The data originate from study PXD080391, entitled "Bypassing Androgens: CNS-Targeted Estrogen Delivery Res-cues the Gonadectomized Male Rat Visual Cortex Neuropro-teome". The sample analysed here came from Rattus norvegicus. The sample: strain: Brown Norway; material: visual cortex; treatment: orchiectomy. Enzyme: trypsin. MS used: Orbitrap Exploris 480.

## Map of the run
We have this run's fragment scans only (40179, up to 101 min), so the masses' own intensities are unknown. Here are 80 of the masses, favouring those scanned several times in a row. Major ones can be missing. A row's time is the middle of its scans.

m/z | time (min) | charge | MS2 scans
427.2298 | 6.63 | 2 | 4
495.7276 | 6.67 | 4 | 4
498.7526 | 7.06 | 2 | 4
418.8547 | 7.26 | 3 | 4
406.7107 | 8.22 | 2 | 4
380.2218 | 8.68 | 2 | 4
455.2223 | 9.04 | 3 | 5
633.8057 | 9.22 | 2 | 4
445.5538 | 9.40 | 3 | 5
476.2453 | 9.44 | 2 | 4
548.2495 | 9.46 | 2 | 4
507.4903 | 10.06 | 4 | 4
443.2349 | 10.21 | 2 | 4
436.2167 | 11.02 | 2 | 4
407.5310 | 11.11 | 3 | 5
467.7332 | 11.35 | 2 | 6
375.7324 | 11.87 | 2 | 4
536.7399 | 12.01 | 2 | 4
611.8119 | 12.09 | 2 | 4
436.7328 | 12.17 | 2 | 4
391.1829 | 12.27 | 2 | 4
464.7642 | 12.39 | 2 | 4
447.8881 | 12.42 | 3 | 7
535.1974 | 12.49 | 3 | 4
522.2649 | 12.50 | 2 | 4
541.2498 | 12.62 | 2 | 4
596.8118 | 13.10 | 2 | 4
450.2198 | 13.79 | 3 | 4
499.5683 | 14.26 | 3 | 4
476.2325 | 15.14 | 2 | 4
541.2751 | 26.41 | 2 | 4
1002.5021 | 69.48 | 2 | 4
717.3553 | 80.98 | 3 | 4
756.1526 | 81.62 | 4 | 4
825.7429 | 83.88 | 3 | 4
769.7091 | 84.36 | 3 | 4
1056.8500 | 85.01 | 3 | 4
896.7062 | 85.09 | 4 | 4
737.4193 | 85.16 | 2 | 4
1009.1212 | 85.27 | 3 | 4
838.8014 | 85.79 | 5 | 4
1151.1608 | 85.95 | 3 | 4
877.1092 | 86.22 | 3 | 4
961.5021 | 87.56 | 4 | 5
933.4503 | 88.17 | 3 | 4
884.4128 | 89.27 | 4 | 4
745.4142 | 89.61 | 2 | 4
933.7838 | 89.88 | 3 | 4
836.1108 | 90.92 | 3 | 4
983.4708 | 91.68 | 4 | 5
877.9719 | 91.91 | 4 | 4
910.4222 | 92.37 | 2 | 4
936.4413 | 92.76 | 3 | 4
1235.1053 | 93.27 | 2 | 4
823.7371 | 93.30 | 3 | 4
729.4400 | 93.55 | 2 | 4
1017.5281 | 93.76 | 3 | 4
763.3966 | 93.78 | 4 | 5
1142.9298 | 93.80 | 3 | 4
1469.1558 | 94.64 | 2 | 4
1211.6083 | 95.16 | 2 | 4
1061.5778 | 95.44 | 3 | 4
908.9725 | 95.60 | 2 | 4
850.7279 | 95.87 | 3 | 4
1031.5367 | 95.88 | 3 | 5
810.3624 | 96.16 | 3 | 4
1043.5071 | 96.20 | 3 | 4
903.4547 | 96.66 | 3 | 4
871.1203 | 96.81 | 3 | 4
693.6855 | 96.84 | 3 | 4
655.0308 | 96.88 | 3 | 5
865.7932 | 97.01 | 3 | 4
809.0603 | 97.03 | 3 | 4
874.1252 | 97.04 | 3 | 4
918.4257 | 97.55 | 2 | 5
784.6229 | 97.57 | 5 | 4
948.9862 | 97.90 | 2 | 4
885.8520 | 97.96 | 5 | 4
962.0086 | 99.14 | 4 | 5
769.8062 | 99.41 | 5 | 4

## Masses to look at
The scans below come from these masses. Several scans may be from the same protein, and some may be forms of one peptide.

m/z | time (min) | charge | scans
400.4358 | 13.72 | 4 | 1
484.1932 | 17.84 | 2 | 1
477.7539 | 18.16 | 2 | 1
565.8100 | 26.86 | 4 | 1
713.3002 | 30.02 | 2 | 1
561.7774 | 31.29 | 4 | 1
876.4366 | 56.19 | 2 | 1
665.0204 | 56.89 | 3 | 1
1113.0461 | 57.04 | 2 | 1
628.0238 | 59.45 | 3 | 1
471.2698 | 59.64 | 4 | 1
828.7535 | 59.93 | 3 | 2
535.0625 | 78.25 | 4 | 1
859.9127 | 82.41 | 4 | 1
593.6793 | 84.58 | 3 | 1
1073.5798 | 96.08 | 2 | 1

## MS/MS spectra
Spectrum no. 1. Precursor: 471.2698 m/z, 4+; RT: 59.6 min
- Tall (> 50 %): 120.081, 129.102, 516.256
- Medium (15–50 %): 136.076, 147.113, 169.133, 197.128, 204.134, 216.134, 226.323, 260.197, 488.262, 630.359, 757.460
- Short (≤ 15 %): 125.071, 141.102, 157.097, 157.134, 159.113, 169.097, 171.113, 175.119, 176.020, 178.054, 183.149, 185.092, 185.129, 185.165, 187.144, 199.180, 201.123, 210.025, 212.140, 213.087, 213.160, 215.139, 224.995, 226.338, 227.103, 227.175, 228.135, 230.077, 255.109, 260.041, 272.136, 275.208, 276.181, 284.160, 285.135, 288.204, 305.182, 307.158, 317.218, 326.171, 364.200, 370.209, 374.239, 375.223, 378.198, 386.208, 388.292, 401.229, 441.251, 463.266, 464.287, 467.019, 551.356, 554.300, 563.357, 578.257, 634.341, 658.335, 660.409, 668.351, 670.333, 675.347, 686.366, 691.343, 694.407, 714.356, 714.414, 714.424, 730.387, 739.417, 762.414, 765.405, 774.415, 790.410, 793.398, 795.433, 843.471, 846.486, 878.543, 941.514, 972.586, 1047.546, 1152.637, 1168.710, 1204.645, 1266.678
What each peak is:
ion	m/z
y1 +K	147.113
y2 +G	204.134
y3 +L	317.218
y3++	159.113
y4 +F	464.287
y5 +V	563.357
y6 +P	660.409
y7 +P	757.460
y9 +SK	972.586
y11 +PV	1168.710
b2 +DR	272.136
b4 +PF	516.256
b5++ +P	307.158
b6 +T	714.356
y1-H2O	129.102
b2-NH3	255.109
b7-H2O	793.398
b10-H2O++	554.300
b11-H2O	1204.645
b14-H2O++	774.415
a4	488.262
a6	686.366
int(PVS)	284.160
int(RPF)	401.229
int(PPVF)	441.251
immonium F	120.081
Best candidate: DRPFPTPVSKPPVFLGK
Posterior probability: 99%
Could also be: none in contention
Protein: Dihydrolipoamide acetyltransferase component of pyruvate dehydrogenase complex (Dbt, F7EMY8)

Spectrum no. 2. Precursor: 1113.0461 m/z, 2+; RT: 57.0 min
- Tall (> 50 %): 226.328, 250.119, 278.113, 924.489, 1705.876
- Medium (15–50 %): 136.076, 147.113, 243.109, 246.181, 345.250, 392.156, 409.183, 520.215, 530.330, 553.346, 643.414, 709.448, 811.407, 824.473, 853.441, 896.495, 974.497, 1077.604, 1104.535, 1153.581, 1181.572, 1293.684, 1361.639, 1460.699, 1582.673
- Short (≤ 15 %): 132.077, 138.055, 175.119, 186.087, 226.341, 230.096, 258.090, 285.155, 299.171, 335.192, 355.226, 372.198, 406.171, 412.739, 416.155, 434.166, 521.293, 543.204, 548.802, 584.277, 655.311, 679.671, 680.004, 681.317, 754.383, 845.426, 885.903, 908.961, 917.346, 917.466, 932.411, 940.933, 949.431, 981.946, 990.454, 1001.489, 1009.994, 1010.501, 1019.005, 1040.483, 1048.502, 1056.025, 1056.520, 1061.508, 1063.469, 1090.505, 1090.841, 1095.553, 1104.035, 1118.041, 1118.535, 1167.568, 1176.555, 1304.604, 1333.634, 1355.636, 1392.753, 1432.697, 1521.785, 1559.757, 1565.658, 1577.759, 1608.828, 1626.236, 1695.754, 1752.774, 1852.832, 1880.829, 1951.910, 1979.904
What each peak is:
ion	m/z
y1 +K	147.113
y2 +V	246.181
y3 +V	345.250
y5 +GQ	530.330
y6 +L	643.414
y9 +RYD	1077.604
y11 +TD	1293.684
y12 +V	1392.753
y13 +E	1521.785
y14 +S	1608.828
y15 +P	1705.876
y15++	853.441
y16++ +Q	917.466
y17++ +N	974.497
y18++ +Y	1056.025
b2 +NY	278.113
b3 +N	392.156
b4 +Q	520.215
b8	932.411
b13	1582.673
b14 +L	1695.754
b15 +G	1752.774
b16 +Q	1880.829
b16++	940.933
b17 +V	1979.904
b17++	990.454
y16-NH3++	908.961
b13-NH3	1565.658
b17-NH3++	981.946
a2	250.119
a17	1951.910
parent-H2O++	1104.035
parent-NH3++	1104.535
int(GQ)	186.087
int(NQ)	243.109
int(GQV)	285.155
int(LGQ)	299.171
int(YNQ)	406.171
immonium Y	136.076
y18++ 13C	1056.520
Best candidate: NYNQPSEVTDRYDLGQVVK
Posterior probability: 99%
Could also be: none in contention
Protein: CaM kinase-like vesicle-associated protein (Camkv, Q63092)

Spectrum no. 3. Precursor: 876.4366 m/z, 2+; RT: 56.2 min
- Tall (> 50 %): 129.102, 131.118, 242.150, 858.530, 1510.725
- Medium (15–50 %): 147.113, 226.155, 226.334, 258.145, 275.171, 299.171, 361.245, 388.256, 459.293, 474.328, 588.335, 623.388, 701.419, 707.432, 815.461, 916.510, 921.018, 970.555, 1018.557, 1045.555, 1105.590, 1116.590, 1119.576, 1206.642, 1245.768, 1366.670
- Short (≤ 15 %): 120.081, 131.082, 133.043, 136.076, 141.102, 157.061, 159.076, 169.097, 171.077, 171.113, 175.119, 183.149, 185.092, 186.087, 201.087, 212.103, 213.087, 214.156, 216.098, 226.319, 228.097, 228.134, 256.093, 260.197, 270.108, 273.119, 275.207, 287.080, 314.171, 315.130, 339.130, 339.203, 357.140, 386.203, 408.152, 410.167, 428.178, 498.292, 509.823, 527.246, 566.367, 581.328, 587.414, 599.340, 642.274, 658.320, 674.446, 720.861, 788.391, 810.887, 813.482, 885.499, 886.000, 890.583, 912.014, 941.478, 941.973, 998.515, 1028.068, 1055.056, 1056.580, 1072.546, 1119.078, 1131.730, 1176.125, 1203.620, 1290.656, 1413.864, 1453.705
What each peak is:
ion	m/z
y1 +K	147.113
y2 +L	260.197
y3 +T	361.245
y4 +I	474.328
y5 +I	587.414
y6 +S	674.446
y8 +PS	858.530
y9 +C[+57.0215]	1018.557
y10 +S	1105.590
y11 +T	1206.642
y12 +C[+57.0215]	1366.670
y13 +S	1453.705
y14 +G	1510.725
b2 +LQ	242.150
b3 +G	299.171
b4 +S	386.203
y1-H2O	129.102
y15-H2O++	810.887
a2	214.156
int(QGS)	273.119
int(PSSII)	498.292
int(PSSIIT)	599.340
immonium C(cam)	133.043
Best candidate: LQGSC[+57.0215]TSC[+57.0215]PSSIITLK
Posterior probability: 99%
Could also be: none in contention
Protein: NFU1 iron-sulfur cluster scaffold homolog, mitochondrial (Nfu1, D3ZA85)

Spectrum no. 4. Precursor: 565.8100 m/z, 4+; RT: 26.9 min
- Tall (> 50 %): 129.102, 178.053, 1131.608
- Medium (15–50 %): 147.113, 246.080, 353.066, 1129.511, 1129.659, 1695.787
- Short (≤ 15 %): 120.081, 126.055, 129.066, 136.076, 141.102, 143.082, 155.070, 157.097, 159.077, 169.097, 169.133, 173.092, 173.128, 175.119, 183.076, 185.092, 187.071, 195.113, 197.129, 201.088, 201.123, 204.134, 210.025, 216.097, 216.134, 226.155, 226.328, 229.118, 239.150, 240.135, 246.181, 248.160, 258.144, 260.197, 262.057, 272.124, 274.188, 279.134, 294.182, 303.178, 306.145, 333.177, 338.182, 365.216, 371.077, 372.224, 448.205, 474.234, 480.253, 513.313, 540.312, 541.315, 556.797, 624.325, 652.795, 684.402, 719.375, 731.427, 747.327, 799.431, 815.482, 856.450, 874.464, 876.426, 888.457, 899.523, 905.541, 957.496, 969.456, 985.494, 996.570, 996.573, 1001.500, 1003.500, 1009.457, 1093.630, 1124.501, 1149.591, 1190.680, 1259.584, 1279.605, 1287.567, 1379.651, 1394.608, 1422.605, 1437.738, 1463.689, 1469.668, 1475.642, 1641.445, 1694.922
What each peak is:
ion	m/z
y1 +K	147.113
y2 +V	246.181
y6	731.427
y8 +PA	899.523
y9 +P	996.573
y10 +P	1093.630
y10+++	365.216
y11 +P	1190.680
b2 +EA	201.088
y1-H2O	129.102
b2-H2O	183.076
b11-H2O	1149.591
a2	173.092
Best candidate: EADSKPVSQKPPPPAEKVEVK
Posterior probability: 90%
Could also be: none in contention
Protein: BAG family molecular chaperone regulator 3 (Bag3, A6IA08)

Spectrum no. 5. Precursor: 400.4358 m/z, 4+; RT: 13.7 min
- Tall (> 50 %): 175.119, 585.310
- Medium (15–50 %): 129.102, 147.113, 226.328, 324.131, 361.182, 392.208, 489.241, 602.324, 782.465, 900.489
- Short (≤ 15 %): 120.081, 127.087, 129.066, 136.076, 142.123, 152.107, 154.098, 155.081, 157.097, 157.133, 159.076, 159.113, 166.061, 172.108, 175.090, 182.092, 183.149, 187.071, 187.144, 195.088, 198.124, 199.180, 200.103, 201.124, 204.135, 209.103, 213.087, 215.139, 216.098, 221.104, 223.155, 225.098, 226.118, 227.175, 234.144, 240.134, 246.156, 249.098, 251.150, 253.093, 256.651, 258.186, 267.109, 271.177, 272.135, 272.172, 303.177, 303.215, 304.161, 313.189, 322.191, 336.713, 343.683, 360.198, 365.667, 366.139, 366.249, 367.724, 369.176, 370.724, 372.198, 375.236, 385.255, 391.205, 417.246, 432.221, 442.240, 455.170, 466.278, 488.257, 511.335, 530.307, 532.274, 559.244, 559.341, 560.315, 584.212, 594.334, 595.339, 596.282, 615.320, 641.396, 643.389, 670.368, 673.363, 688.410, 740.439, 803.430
What each peak is:
ion	m/z
y1 +R	175.119
y2 +A	246.156
y4 +GE	432.221
y5 +K	560.315
y6 +K	688.410
y7 +D	803.430
y8 +P	900.489
b2 +DH	253.093
b3 +A	324.131
b4 +M	455.170
b5 +E	584.212
y8-NH3++	442.240
a2	225.098
Best candidate: DHAMEDPDKKGEAR
Posterior probability: 99%
Could also be: none in contention
Protein: (E3-independent) E2 ubiquitin-conjugating enzyme (Ube2o, A0A8I6A0W6)

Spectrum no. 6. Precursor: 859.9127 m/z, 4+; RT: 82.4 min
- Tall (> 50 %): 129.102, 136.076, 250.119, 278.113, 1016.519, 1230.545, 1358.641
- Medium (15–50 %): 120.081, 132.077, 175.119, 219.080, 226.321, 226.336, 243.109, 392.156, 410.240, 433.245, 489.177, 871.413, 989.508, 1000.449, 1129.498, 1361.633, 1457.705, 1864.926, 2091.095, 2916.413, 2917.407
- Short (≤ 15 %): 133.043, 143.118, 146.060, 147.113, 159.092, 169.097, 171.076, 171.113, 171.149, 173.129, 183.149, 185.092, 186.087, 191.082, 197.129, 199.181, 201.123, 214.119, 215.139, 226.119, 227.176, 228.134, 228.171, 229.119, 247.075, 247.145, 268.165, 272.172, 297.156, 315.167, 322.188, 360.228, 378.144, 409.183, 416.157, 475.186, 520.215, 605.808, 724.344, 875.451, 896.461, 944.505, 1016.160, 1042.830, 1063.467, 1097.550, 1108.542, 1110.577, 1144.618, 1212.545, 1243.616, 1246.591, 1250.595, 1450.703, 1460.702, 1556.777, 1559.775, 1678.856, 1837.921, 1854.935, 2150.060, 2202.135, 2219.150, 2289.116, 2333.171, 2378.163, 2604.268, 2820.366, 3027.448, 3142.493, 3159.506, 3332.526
Against scan 2, this peptide measures about 1211.54 Da heavier. Shared peaks include scan 2's b2, b3 and b4. Moved by the same mass: that scan's y1 to 1358.641 (y10 here), y2 to 1457.705 (y11 here), y3 to 1556.777 (y12 here), y6 to 1854.935 (y15 here), y9 to 2289.116 (y18 here).
What each peak is:
ion	m/z
y1 +R	175.119
y2 +F	322.188
y5 +C[+57.0215]EI	724.344
y6 +F	871.413
y7 +E	1000.449
y8 +E	1129.498
y9 +T	1230.545
y10 +K	1358.641
y11 +V	1457.705
y12 +V	1556.777
y15 +LGQ	1854.935
y18 +RYD	2289.116
y21 +VTD	2604.268
y23 +SE	2820.366
y24 +P	2917.407
y26 +NQ	3159.506
b2 +NY	278.113
b3 +N	392.156
b4 +Q	520.215
y9-H2O	1212.545
y15-NH3	1837.921
y24-NH3++	1450.703
y25-H2O	3027.448
y26-NH3	3142.493
a2	250.119
int(LG-CO)	143.118
int(LG)	171.113
int(VT-CO)	173.129
int(PS)	185.092
int(GQ)	186.087
int(VT)	201.123
int(QP)	226.119
int(QV)	228.134
int(VK)	228.171
int(EV)	229.119
int(NQ)	243.109
immonium F	120.081
immonium C(cam)	133.043
immonium Y	136.076
Best candidate: NYNQPSEVTDRYDLGQVVKTEEFC[+57.0215]EIFR
Posterior probability: 90%
Could also be: none in contention
Protein: CaM kinase-like vesicle-associated protein (Camkv, Q63092)
Probable co-eluting peptide: DMNQILDAYENKKPFYLYTGR (3+), giving b2 247.075, b4 489.177, y8 1016.519, y9 1144.618, y13 1678.856, y15 1864.926, y17 2091.095, y18 2219.150

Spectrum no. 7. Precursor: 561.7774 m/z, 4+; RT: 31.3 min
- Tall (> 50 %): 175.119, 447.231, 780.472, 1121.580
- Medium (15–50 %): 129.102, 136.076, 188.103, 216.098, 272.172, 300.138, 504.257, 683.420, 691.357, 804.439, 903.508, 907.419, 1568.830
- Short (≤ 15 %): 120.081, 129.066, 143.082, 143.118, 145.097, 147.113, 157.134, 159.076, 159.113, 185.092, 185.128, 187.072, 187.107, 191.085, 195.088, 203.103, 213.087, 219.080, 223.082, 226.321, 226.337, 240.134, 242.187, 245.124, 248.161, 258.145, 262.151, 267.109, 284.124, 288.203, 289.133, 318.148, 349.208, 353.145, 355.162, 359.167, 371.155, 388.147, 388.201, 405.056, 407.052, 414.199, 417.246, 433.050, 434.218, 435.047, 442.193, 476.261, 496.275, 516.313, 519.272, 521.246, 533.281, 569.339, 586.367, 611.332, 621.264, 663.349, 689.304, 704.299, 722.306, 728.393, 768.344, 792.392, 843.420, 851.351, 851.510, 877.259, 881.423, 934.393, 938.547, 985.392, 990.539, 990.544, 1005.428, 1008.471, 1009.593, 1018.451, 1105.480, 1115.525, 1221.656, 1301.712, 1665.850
What each peak is:
ion	m/z
y1 +K	147.113
y5	586.367
y6 +P	683.420
y7 +P	780.472
y8 +A	851.510
y9 +S	938.547
y12 +PDA	1221.656
y12++	611.332
b2 +EH	267.109
b5 +PEQ	621.264
b6 +T	722.306
b7 +E	851.351
y1-H2O	129.102
y5-NH3	569.339
b6-H2O	704.299
b6-NH3++	353.145
b8-H2O	934.393
b9-H2O	1005.428
Best candidate: EHPEQTETAPDASAPPSVRPK
Posterior probability: 99%
Could also be: none in contention
Protein: (E3-independent) E2 ubiquitin-conjugating enzyme (Ube2o, A0A8I6A0W6)
Probable co-eluting peptide: NTDEM[+15.9949]VELR (2+), giving y1 175.119, b2 216.098, y2 288.203, y3 417.246, y4 516.313, y5 663.349, y6 792.392, y7 907.419, y8 1008.471

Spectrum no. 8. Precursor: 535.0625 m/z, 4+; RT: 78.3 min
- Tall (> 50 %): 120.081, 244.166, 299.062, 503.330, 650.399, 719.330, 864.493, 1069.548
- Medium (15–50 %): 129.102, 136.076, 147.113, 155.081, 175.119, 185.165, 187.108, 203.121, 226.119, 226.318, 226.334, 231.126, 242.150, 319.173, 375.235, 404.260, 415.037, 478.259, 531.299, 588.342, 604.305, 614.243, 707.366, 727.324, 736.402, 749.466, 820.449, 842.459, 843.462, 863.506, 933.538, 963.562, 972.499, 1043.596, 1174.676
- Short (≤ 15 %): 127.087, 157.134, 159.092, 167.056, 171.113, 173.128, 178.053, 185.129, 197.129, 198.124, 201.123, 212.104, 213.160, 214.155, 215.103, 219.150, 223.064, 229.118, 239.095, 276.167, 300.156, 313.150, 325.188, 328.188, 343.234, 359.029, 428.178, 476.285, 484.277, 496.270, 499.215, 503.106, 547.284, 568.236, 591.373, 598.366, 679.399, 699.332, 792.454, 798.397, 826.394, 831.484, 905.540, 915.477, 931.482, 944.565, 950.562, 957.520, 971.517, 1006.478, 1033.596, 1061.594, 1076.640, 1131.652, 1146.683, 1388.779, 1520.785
What each peak is:
ion	m/z
y1 +K	147.113
y3 +TR	404.260
y4 +V	503.330
y5 +F	650.399
y6 +V	749.466
y6++	375.235
y7 +D	864.493
y8 +V	963.562
y9 +L	1076.640
b4	496.270
b6 +PN	707.366
b7 +I	820.449
b8 +L	933.538
b9 +Q	1061.594
b9++	531.299
b10 +L	1174.676
b12 +VD	1388.779
y1-H2O	129.102
b4-H2O	478.259
a2	203.121
a7	792.454
a8	905.540
a9	1033.596
a10	1146.683
int(PNI)	325.188
int(LVD)	328.188
immonium F	120.081
Best candidate: MVKHPNILQLVDVFVTRK
Posterior probability: 99%
Could also be: none in contention
Protein: CaM kinase-like vesicle-associated protein (Camkv, Q63092)

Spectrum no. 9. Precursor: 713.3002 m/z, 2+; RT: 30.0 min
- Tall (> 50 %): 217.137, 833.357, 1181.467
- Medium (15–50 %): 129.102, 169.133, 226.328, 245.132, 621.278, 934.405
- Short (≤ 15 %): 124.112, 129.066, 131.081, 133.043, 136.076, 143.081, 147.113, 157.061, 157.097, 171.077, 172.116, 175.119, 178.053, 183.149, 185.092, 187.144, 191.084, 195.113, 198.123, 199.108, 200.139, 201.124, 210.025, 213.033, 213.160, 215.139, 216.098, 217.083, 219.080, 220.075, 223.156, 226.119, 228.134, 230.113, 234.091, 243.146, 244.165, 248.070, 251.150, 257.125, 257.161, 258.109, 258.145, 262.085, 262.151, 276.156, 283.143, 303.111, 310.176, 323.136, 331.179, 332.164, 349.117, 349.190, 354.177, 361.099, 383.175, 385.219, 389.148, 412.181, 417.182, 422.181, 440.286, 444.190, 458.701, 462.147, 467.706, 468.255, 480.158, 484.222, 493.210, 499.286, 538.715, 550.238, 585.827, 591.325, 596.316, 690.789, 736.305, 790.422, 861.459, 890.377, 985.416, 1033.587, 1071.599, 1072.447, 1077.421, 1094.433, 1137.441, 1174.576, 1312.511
What each peak is:
ion	m/z
y1 +R	175.119
y2 +S	262.151
y3 +C[+57.0215]	422.181
y4 +Q	550.238
y5 +A	621.278
y6 +D	736.305
y7 +P	833.357
y7++	417.182
y8 +T	934.405
y8++	467.706
y9 +C[+57.0215]	1094.433
y10 +S	1181.467
y11 +M	1312.511
b2 +IM	245.132
b3 +S	332.164
y8-H2O++	458.701
y9-H2O++	538.715
a2	217.137
int(MS-CO)	191.084
int(TP)	199.108
int(MS)	219.080
int(SC[+57.0215]-CO)	220.075
int(C[+57.0215]T-CO)	234.091
int(SC[+57.0215])	248.070
int(C[+57.0215]T)	262.085
int(SC[+57.0215]T)	349.117
int(PDAQ)	412.181
int(MSC[+57.0215]T)	480.158
immonium C(cam)	133.043
Best candidate: IMSC[+57.0215]TPDAQC[+57.0215]SR
Posterior probability: 99%
Could also be: none in contention
Protein: (E3-independent) E2 ubiquitin-conjugating enzyme (Ube2o, A0A8I6A0W6)

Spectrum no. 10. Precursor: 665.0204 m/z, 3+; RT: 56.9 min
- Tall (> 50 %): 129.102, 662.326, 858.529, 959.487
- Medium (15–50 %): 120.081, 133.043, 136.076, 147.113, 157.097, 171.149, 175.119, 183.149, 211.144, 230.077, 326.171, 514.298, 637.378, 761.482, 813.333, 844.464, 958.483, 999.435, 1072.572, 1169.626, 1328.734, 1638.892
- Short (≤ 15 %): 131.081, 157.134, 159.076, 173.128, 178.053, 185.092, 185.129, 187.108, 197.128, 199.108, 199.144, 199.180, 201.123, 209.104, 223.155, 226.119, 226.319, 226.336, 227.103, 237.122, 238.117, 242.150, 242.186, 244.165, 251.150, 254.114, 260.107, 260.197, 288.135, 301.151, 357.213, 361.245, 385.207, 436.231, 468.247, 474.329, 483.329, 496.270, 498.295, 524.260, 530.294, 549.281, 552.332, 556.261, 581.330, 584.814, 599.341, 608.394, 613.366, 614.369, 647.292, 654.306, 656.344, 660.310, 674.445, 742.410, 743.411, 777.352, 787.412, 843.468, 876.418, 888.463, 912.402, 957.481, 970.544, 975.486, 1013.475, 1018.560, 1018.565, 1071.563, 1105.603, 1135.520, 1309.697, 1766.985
Relative to scan 3, this peptide measures about 241.18 Da heavier. Shared peaks include scan 3's y1, y2, y3, y4, y6, y8, y9 and y10. Moved by the same mass: scan 3's b2 to 483.329 (b4 here).
What each peak is:
ion	m/z
y1 +K	147.113
y2 +L	260.197
y3 +T	361.245
y4 +I	474.329
y6 +SI	674.445
y7 +S	761.482
y8 +P	858.529
y9 +C[+57.0215]	1018.560
y10 +S	1105.603
b2 +LK	242.186
b4 +LQ	483.329
b7 +GSC[+57.0215]	787.412
b8 +T	888.463
b9 +S	975.486
b10 +C[+57.0215]	1135.520
b12++ +PS	660.310
y1-H2O	129.102
b7-H2O++	385.207
b9-H2O	957.481
immonium C(cam)	133.043
Best candidate: LKLQGSC[+57.0215]TSC[+57.0215]PSSIITLK
Posterior probability: 99%
Could also be: none in contention
Protein: NFU1 iron-sulfur cluster scaffold homolog, mitochondrial (Nfu1, D3ZA85)
Probable co-eluting peptide: GTPLDTEVPLER (2+), giving b2 159.076, y1 175.119, y4 514.298, y5 613.366, y6 742.410, y8 958.483, y9 1071.563

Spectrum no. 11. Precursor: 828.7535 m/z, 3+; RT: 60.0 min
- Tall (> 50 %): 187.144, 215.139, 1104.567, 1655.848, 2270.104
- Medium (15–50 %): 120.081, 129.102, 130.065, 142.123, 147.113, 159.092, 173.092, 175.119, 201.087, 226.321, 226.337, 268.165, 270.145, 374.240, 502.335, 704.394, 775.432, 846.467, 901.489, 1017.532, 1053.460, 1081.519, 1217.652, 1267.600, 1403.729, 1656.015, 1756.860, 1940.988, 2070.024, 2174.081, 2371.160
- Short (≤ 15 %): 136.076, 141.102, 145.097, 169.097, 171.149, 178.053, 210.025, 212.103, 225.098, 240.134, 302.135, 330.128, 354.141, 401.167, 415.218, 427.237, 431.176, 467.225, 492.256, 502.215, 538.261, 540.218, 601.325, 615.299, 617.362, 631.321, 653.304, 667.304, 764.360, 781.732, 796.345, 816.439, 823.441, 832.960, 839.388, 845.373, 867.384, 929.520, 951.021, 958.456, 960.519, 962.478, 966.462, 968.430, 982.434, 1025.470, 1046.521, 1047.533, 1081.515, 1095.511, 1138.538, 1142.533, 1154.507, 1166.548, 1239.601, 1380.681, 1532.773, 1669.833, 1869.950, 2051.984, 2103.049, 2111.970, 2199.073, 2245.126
What each peak is:
ion	m/z
y1 +K	147.113
y3 +NI	374.240
y4 +K	502.335
y5 +D	617.362
y6 +S	704.394
y7 +A	775.432
y8 +A	846.467
y9 +N	960.519
y10 +G	1017.532
y11 +S	1104.567
y12 +I	1217.652
y13 +W	1403.729
y14 +E	1532.773
y15 +H	1669.833
y16 +S	1756.860
y17 +I	1869.950
y18 +A	1940.988
y19 +E	2070.024
y20 +E	2199.073
y21 +A	2270.104
y22 +T	2371.160
b2 +IT	215.139
b4 +AE	415.218
b6 +EA	615.299
b10	1081.515
b11 +W	1267.600
b12 +I	1380.681
y1-H2O	129.102
y18-NH3++	962.478
b3-H2O	268.165
a2	187.144
a11	1239.601
int(TA-CO)	145.097
int(TA)	173.092
int(AE)	201.087
int(SH)	225.098
int(TAE)	302.135
int(AEE)	330.128
int(SHE)	354.141
int(AEEA)	401.167
int(TAEE)	431.176
int(ISHE)	467.225
int(SHEW)	540.218
immonium W	159.092
Best candidate: ITAEEAISHEWISGNAASDKNIK
Posterior probability: 99%
Could also be: none in contention
Protein: CaM kinase-like vesicle-associated protein (Camkv, Q63092)

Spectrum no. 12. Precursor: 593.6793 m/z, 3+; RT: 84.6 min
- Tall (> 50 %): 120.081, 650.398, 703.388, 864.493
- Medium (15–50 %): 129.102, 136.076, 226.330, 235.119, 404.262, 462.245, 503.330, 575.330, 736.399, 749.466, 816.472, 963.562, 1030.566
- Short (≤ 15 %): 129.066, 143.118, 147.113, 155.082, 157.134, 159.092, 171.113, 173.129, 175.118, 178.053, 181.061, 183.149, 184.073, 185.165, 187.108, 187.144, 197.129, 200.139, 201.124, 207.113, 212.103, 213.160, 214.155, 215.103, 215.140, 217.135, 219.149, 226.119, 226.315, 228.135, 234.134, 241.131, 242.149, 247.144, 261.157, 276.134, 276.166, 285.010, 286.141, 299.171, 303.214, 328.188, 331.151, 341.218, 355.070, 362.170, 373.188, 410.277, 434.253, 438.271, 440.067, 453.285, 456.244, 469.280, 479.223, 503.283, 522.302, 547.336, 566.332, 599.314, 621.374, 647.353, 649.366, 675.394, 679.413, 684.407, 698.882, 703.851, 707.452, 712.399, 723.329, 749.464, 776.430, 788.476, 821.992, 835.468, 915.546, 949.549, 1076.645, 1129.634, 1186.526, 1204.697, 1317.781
Against scan 8, the neutral mass is about 358.20 Da lighter. The peaks in common include scan 8's y1, y3, y4, y5, y6, y7, y8 and y9. Shifted by that mass: that scan's b7 to 462.245 (b4 here), b8 to 575.330 (b5 here), b9 to 703.388 (b6 here), b10 to 816.472 (b7 here), b12 to 1030.566 (b9 here).
What each peak is:
ion	m/z
y1 +K	147.113
y2 +R	303.214
y3 +T	404.262
y4 +V	503.330
y5 +F	650.398
y6 +V	749.466
y7 +D	864.493
y8 +V	963.562
y9 +L	1076.645
y10 +Q	1204.697
y11 +L	1317.781
b2 +HP	235.119
b4 +NI	462.245
b5 +L	575.330
b6 +Q	703.388
b7 +L	816.472
b8 +V	915.546
b9 +D	1030.566
b10 +V	1129.634
y1-H2O	129.102
b3-H2O	331.151
a4	434.253
a5	547.336
a6	675.394
a7	788.476
int(VT-CO)	173.129
int(LV-CO)	185.165
int(VD-CO)	187.108
int(NI-CO)	200.139
int(VT)	201.124
int(PN)	212.103
int(LV)	213.160
int(LQ-CO)	214.155
int(VD)	215.103
int(VF-CO)	219.149
int(NI)	228.135
int(LQ)	242.149
int(VF)	247.144
int(LVD)	328.188
int(NIL)	341.218
int(DVF)	362.170
int(PNIL)	438.271
int(QLVD)	456.244
int(NILQ)	469.280
int(PNILQ)	566.332
int(PNILQL)	679.413
immonium F	120.081
Best candidate: HPNILQLVDVFVTRK
Posterior probability: 99%
Could also be: none in contention
Protein: CaM kinase-like vesicle-associated protein (Camkv, Q63092)

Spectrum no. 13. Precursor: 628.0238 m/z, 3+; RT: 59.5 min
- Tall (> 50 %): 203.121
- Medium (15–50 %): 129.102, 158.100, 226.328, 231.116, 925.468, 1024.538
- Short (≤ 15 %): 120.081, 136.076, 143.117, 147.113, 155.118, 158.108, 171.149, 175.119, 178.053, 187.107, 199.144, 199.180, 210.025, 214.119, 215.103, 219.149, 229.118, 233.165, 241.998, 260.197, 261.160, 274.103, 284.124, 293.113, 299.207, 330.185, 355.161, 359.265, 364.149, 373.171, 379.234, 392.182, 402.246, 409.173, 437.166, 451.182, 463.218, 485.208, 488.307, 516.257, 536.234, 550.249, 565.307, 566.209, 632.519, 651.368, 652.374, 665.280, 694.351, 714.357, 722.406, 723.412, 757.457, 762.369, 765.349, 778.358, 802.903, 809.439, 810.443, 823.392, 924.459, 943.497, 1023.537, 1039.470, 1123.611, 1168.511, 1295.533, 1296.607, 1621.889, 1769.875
The same neutral mass as scan 1, at another charge and at about the same time. Shared peaks include scan 1's b4, b6, y1 and y7.
What each peak is:
ion	m/z
y1 +K	147.113
y7	757.457
y7++	379.234
b4	516.257
b6 +PT	714.357
y1-H2O	129.102
y2-NH3	187.107
y3-H2O	299.207
immonium F	120.081
Best candidate: DRPFPTPVSKPPVFLGK
Posterior probability: 90%
Could also be: none in contention
Protein: Dihydrolipoamide acetyltransferase component of pyruvate dehydrogenase complex (Dbt, F7EMY8)
Probable co-eluting peptide: IFVGGIKEDTEEYNLR (3+), giving y1 175.119, b2 261.160, y3 402.246, y4 565.307, y5 694.351, y6 823.392, y8 1039.470, y9 1168.511, y10 1296.607, y15 1769.875

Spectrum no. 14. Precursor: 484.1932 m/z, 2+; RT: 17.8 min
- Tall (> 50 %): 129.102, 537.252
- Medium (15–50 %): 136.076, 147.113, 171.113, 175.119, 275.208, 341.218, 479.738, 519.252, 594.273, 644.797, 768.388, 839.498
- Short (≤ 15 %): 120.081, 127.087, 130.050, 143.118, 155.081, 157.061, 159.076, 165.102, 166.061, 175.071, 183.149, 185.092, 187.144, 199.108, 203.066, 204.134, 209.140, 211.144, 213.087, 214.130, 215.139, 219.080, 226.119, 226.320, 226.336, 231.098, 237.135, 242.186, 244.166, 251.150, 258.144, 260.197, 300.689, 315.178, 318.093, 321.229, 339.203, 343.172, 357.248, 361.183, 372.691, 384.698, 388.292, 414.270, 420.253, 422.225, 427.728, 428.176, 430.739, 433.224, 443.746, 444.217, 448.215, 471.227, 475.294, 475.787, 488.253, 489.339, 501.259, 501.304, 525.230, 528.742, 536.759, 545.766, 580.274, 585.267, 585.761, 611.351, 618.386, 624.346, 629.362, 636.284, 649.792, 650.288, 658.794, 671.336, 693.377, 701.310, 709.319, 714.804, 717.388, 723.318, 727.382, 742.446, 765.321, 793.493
What each peak is:
ion	m/z
y1 +R	175.119
y3 +AD	361.183
y4 +S	448.215
y5 +A	519.252
y6 +M	650.288
y7 +D	765.321
b2 +SD	203.066
b3 +D	318.093
y3-H2O	343.172
a2	175.071
Best candidate: SDDMASADR
Posterior probability: 90%
Could also be: none in contention
Protein: CaM kinase-like vesicle-associated protein (Camkv, Q63092)
Probable co-eluting peptide: KPIQSGPLK (2+), giving y1 147.113, y2 260.197, y3 357.248, y4 414.270, y5 501.304, b6 611.351, y6 629.362, y7 742.446, y8 839.498

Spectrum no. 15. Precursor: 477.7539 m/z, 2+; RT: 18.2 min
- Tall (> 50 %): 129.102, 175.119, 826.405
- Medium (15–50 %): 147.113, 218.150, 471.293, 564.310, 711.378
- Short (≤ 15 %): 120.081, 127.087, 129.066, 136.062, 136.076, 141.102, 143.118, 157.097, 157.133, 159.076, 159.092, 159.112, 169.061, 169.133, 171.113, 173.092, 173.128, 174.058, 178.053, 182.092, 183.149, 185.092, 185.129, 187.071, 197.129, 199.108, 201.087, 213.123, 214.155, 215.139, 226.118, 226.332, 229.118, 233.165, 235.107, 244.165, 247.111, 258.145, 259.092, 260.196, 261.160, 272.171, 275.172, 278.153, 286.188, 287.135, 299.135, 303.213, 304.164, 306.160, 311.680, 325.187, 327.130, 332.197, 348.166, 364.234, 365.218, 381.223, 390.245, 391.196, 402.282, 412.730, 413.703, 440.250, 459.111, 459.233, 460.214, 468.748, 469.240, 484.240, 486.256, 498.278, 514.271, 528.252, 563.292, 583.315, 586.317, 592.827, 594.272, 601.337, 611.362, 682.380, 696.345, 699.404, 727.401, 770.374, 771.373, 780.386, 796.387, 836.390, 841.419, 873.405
What each peak is:
ion	m/z
y1 +R	175.119
y3 +ES	391.196
y4 +H	528.252
y6 +EI	770.374
y7 +A	841.419
b2 +IA	185.129
b5 +EIH	564.310
b7 +ES	780.386
a2	157.133
parent-H2O++	468.748
parent-NH3++	469.240
Best candidate: IAEIHESR
Posterior probability: 90%
Could also be: none in contention
Protein: Phosphatidylinositol 3-kinase regulatory subunit beta (Pik3r2, Q63788)

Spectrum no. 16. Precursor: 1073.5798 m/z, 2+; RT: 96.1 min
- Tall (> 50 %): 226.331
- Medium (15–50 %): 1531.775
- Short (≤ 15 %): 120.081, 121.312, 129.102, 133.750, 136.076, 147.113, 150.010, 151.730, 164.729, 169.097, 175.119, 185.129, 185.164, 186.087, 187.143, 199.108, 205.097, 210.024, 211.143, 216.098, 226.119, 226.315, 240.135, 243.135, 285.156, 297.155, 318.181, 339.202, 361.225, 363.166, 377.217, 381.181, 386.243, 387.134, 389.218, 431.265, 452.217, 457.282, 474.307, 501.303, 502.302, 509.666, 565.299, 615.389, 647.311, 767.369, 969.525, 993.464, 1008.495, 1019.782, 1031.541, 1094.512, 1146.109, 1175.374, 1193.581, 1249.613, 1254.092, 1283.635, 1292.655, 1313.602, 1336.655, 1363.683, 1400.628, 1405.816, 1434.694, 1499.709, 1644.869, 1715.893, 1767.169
What each peak is:
ion	m/z
y1 +R	175.119
y7	767.369
y9 +PE	993.464
y10 +T	1094.512
y11 +V	1193.581
y12 +V	1292.655
y13 +A	1363.683
y15 +PA	1531.775
y16 +L	1644.869
y17 +A	1715.893
b2 +GF	205.097
b3 +L	318.181
b4 +L	431.265
b5 +A	502.302
b6 +L	615.389
a5	474.307
int(PAA)	240.135
int(PAAV)	339.202
immonium F	120.081
immonium Y	136.076
Best candidate: GFLLALPAAVVTPEAASEAYR
Posterior probability: 99%
Could also be: none in contention
Protein: Phosphatidylinositol 3-kinase regulatory subunit beta (Pik3r2, Q63788)
Probable co-eluting peptide: NAVSQFVSSMSASADVLAM[+15.9949]SK (2+), giving y1 147.113, b2 186.087, b3 285.156, y3 381.181, y4 452.217, y5 565.299, b6 647.311, y13 1313.602, y15 1499.709

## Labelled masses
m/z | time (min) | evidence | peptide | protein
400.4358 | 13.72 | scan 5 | DHAMEDPDKKGEAR | Ube2o
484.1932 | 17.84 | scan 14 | SDDMASADR | Camkv
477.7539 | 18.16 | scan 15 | IAEIHESR | Pik3r2
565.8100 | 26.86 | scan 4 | EADSKPVSQKPPPPAEKVEVK | Bag3
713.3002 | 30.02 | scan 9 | IMSC[+57.0215]TPDAQC[+57.0215]SR | Ube2o
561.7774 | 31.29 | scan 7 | EHPEQTETAPDASAPPSVRPK | Ube2o
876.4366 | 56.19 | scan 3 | LQGSC[+57.0215]TSC[+57.0215]PSSIITLK | Nfu1
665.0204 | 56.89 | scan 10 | LKLQGSC[+57.0215]TSC[+57.0215]PSSIITLK | Nfu1
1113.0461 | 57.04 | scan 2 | NYNQPSEVTDRYDLGQVVK | Camkv
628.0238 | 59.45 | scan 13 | DRPFPTPVSKPPVFLGK | Dbt
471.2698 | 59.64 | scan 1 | DRPFPTPVSKPPVFLGK | Dbt
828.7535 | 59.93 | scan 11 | ITAEEAISHEWISGNAASDKNIK | Camkv
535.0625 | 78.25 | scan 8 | MVKHPNILQLVDVFVTRK | Camkv
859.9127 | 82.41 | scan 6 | NYNQPSEVTDRYDLGQVVKTEEFC[+57.0215]EIFR | Camkv
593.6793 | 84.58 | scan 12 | HPNILQLVDVFVTRK | Camkv
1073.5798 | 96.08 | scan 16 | GFLLALPAAVVTPEAASEAYR | Pik3r2

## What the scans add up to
- Scans 2, 6, 8, 11, 12 and 14: 6 peptides of CaM kinase-like vesicle-associated protein (Camkv, Q63092). These scans cover residues 13-40, 76-93, 275-297 and 379-387 of its 504 residues.
- Scans 3 and 10: 2 peptides of NFU1 iron-sulfur cluster scaffold homolog, mitochondrial (Nfu1, D3ZA85). These scans cover residues 203-220 of its 254 residues.
- Scans 5, 7 and 9: 3 peptides of (E3-independent) E2 ubiquitin-conjugating enzyme (Ube2o, A0A8I6A0W6). These scans cover residues 395-420 and 1214-1234 of its 1291 residues.
- Scans 15 and 16: 2 peptides of Phosphatidylinositol 3-kinase regulatory subunit beta (Pik3r2, Q63788). These scans cover residues 176-196 and 526-533 of its 722 residues.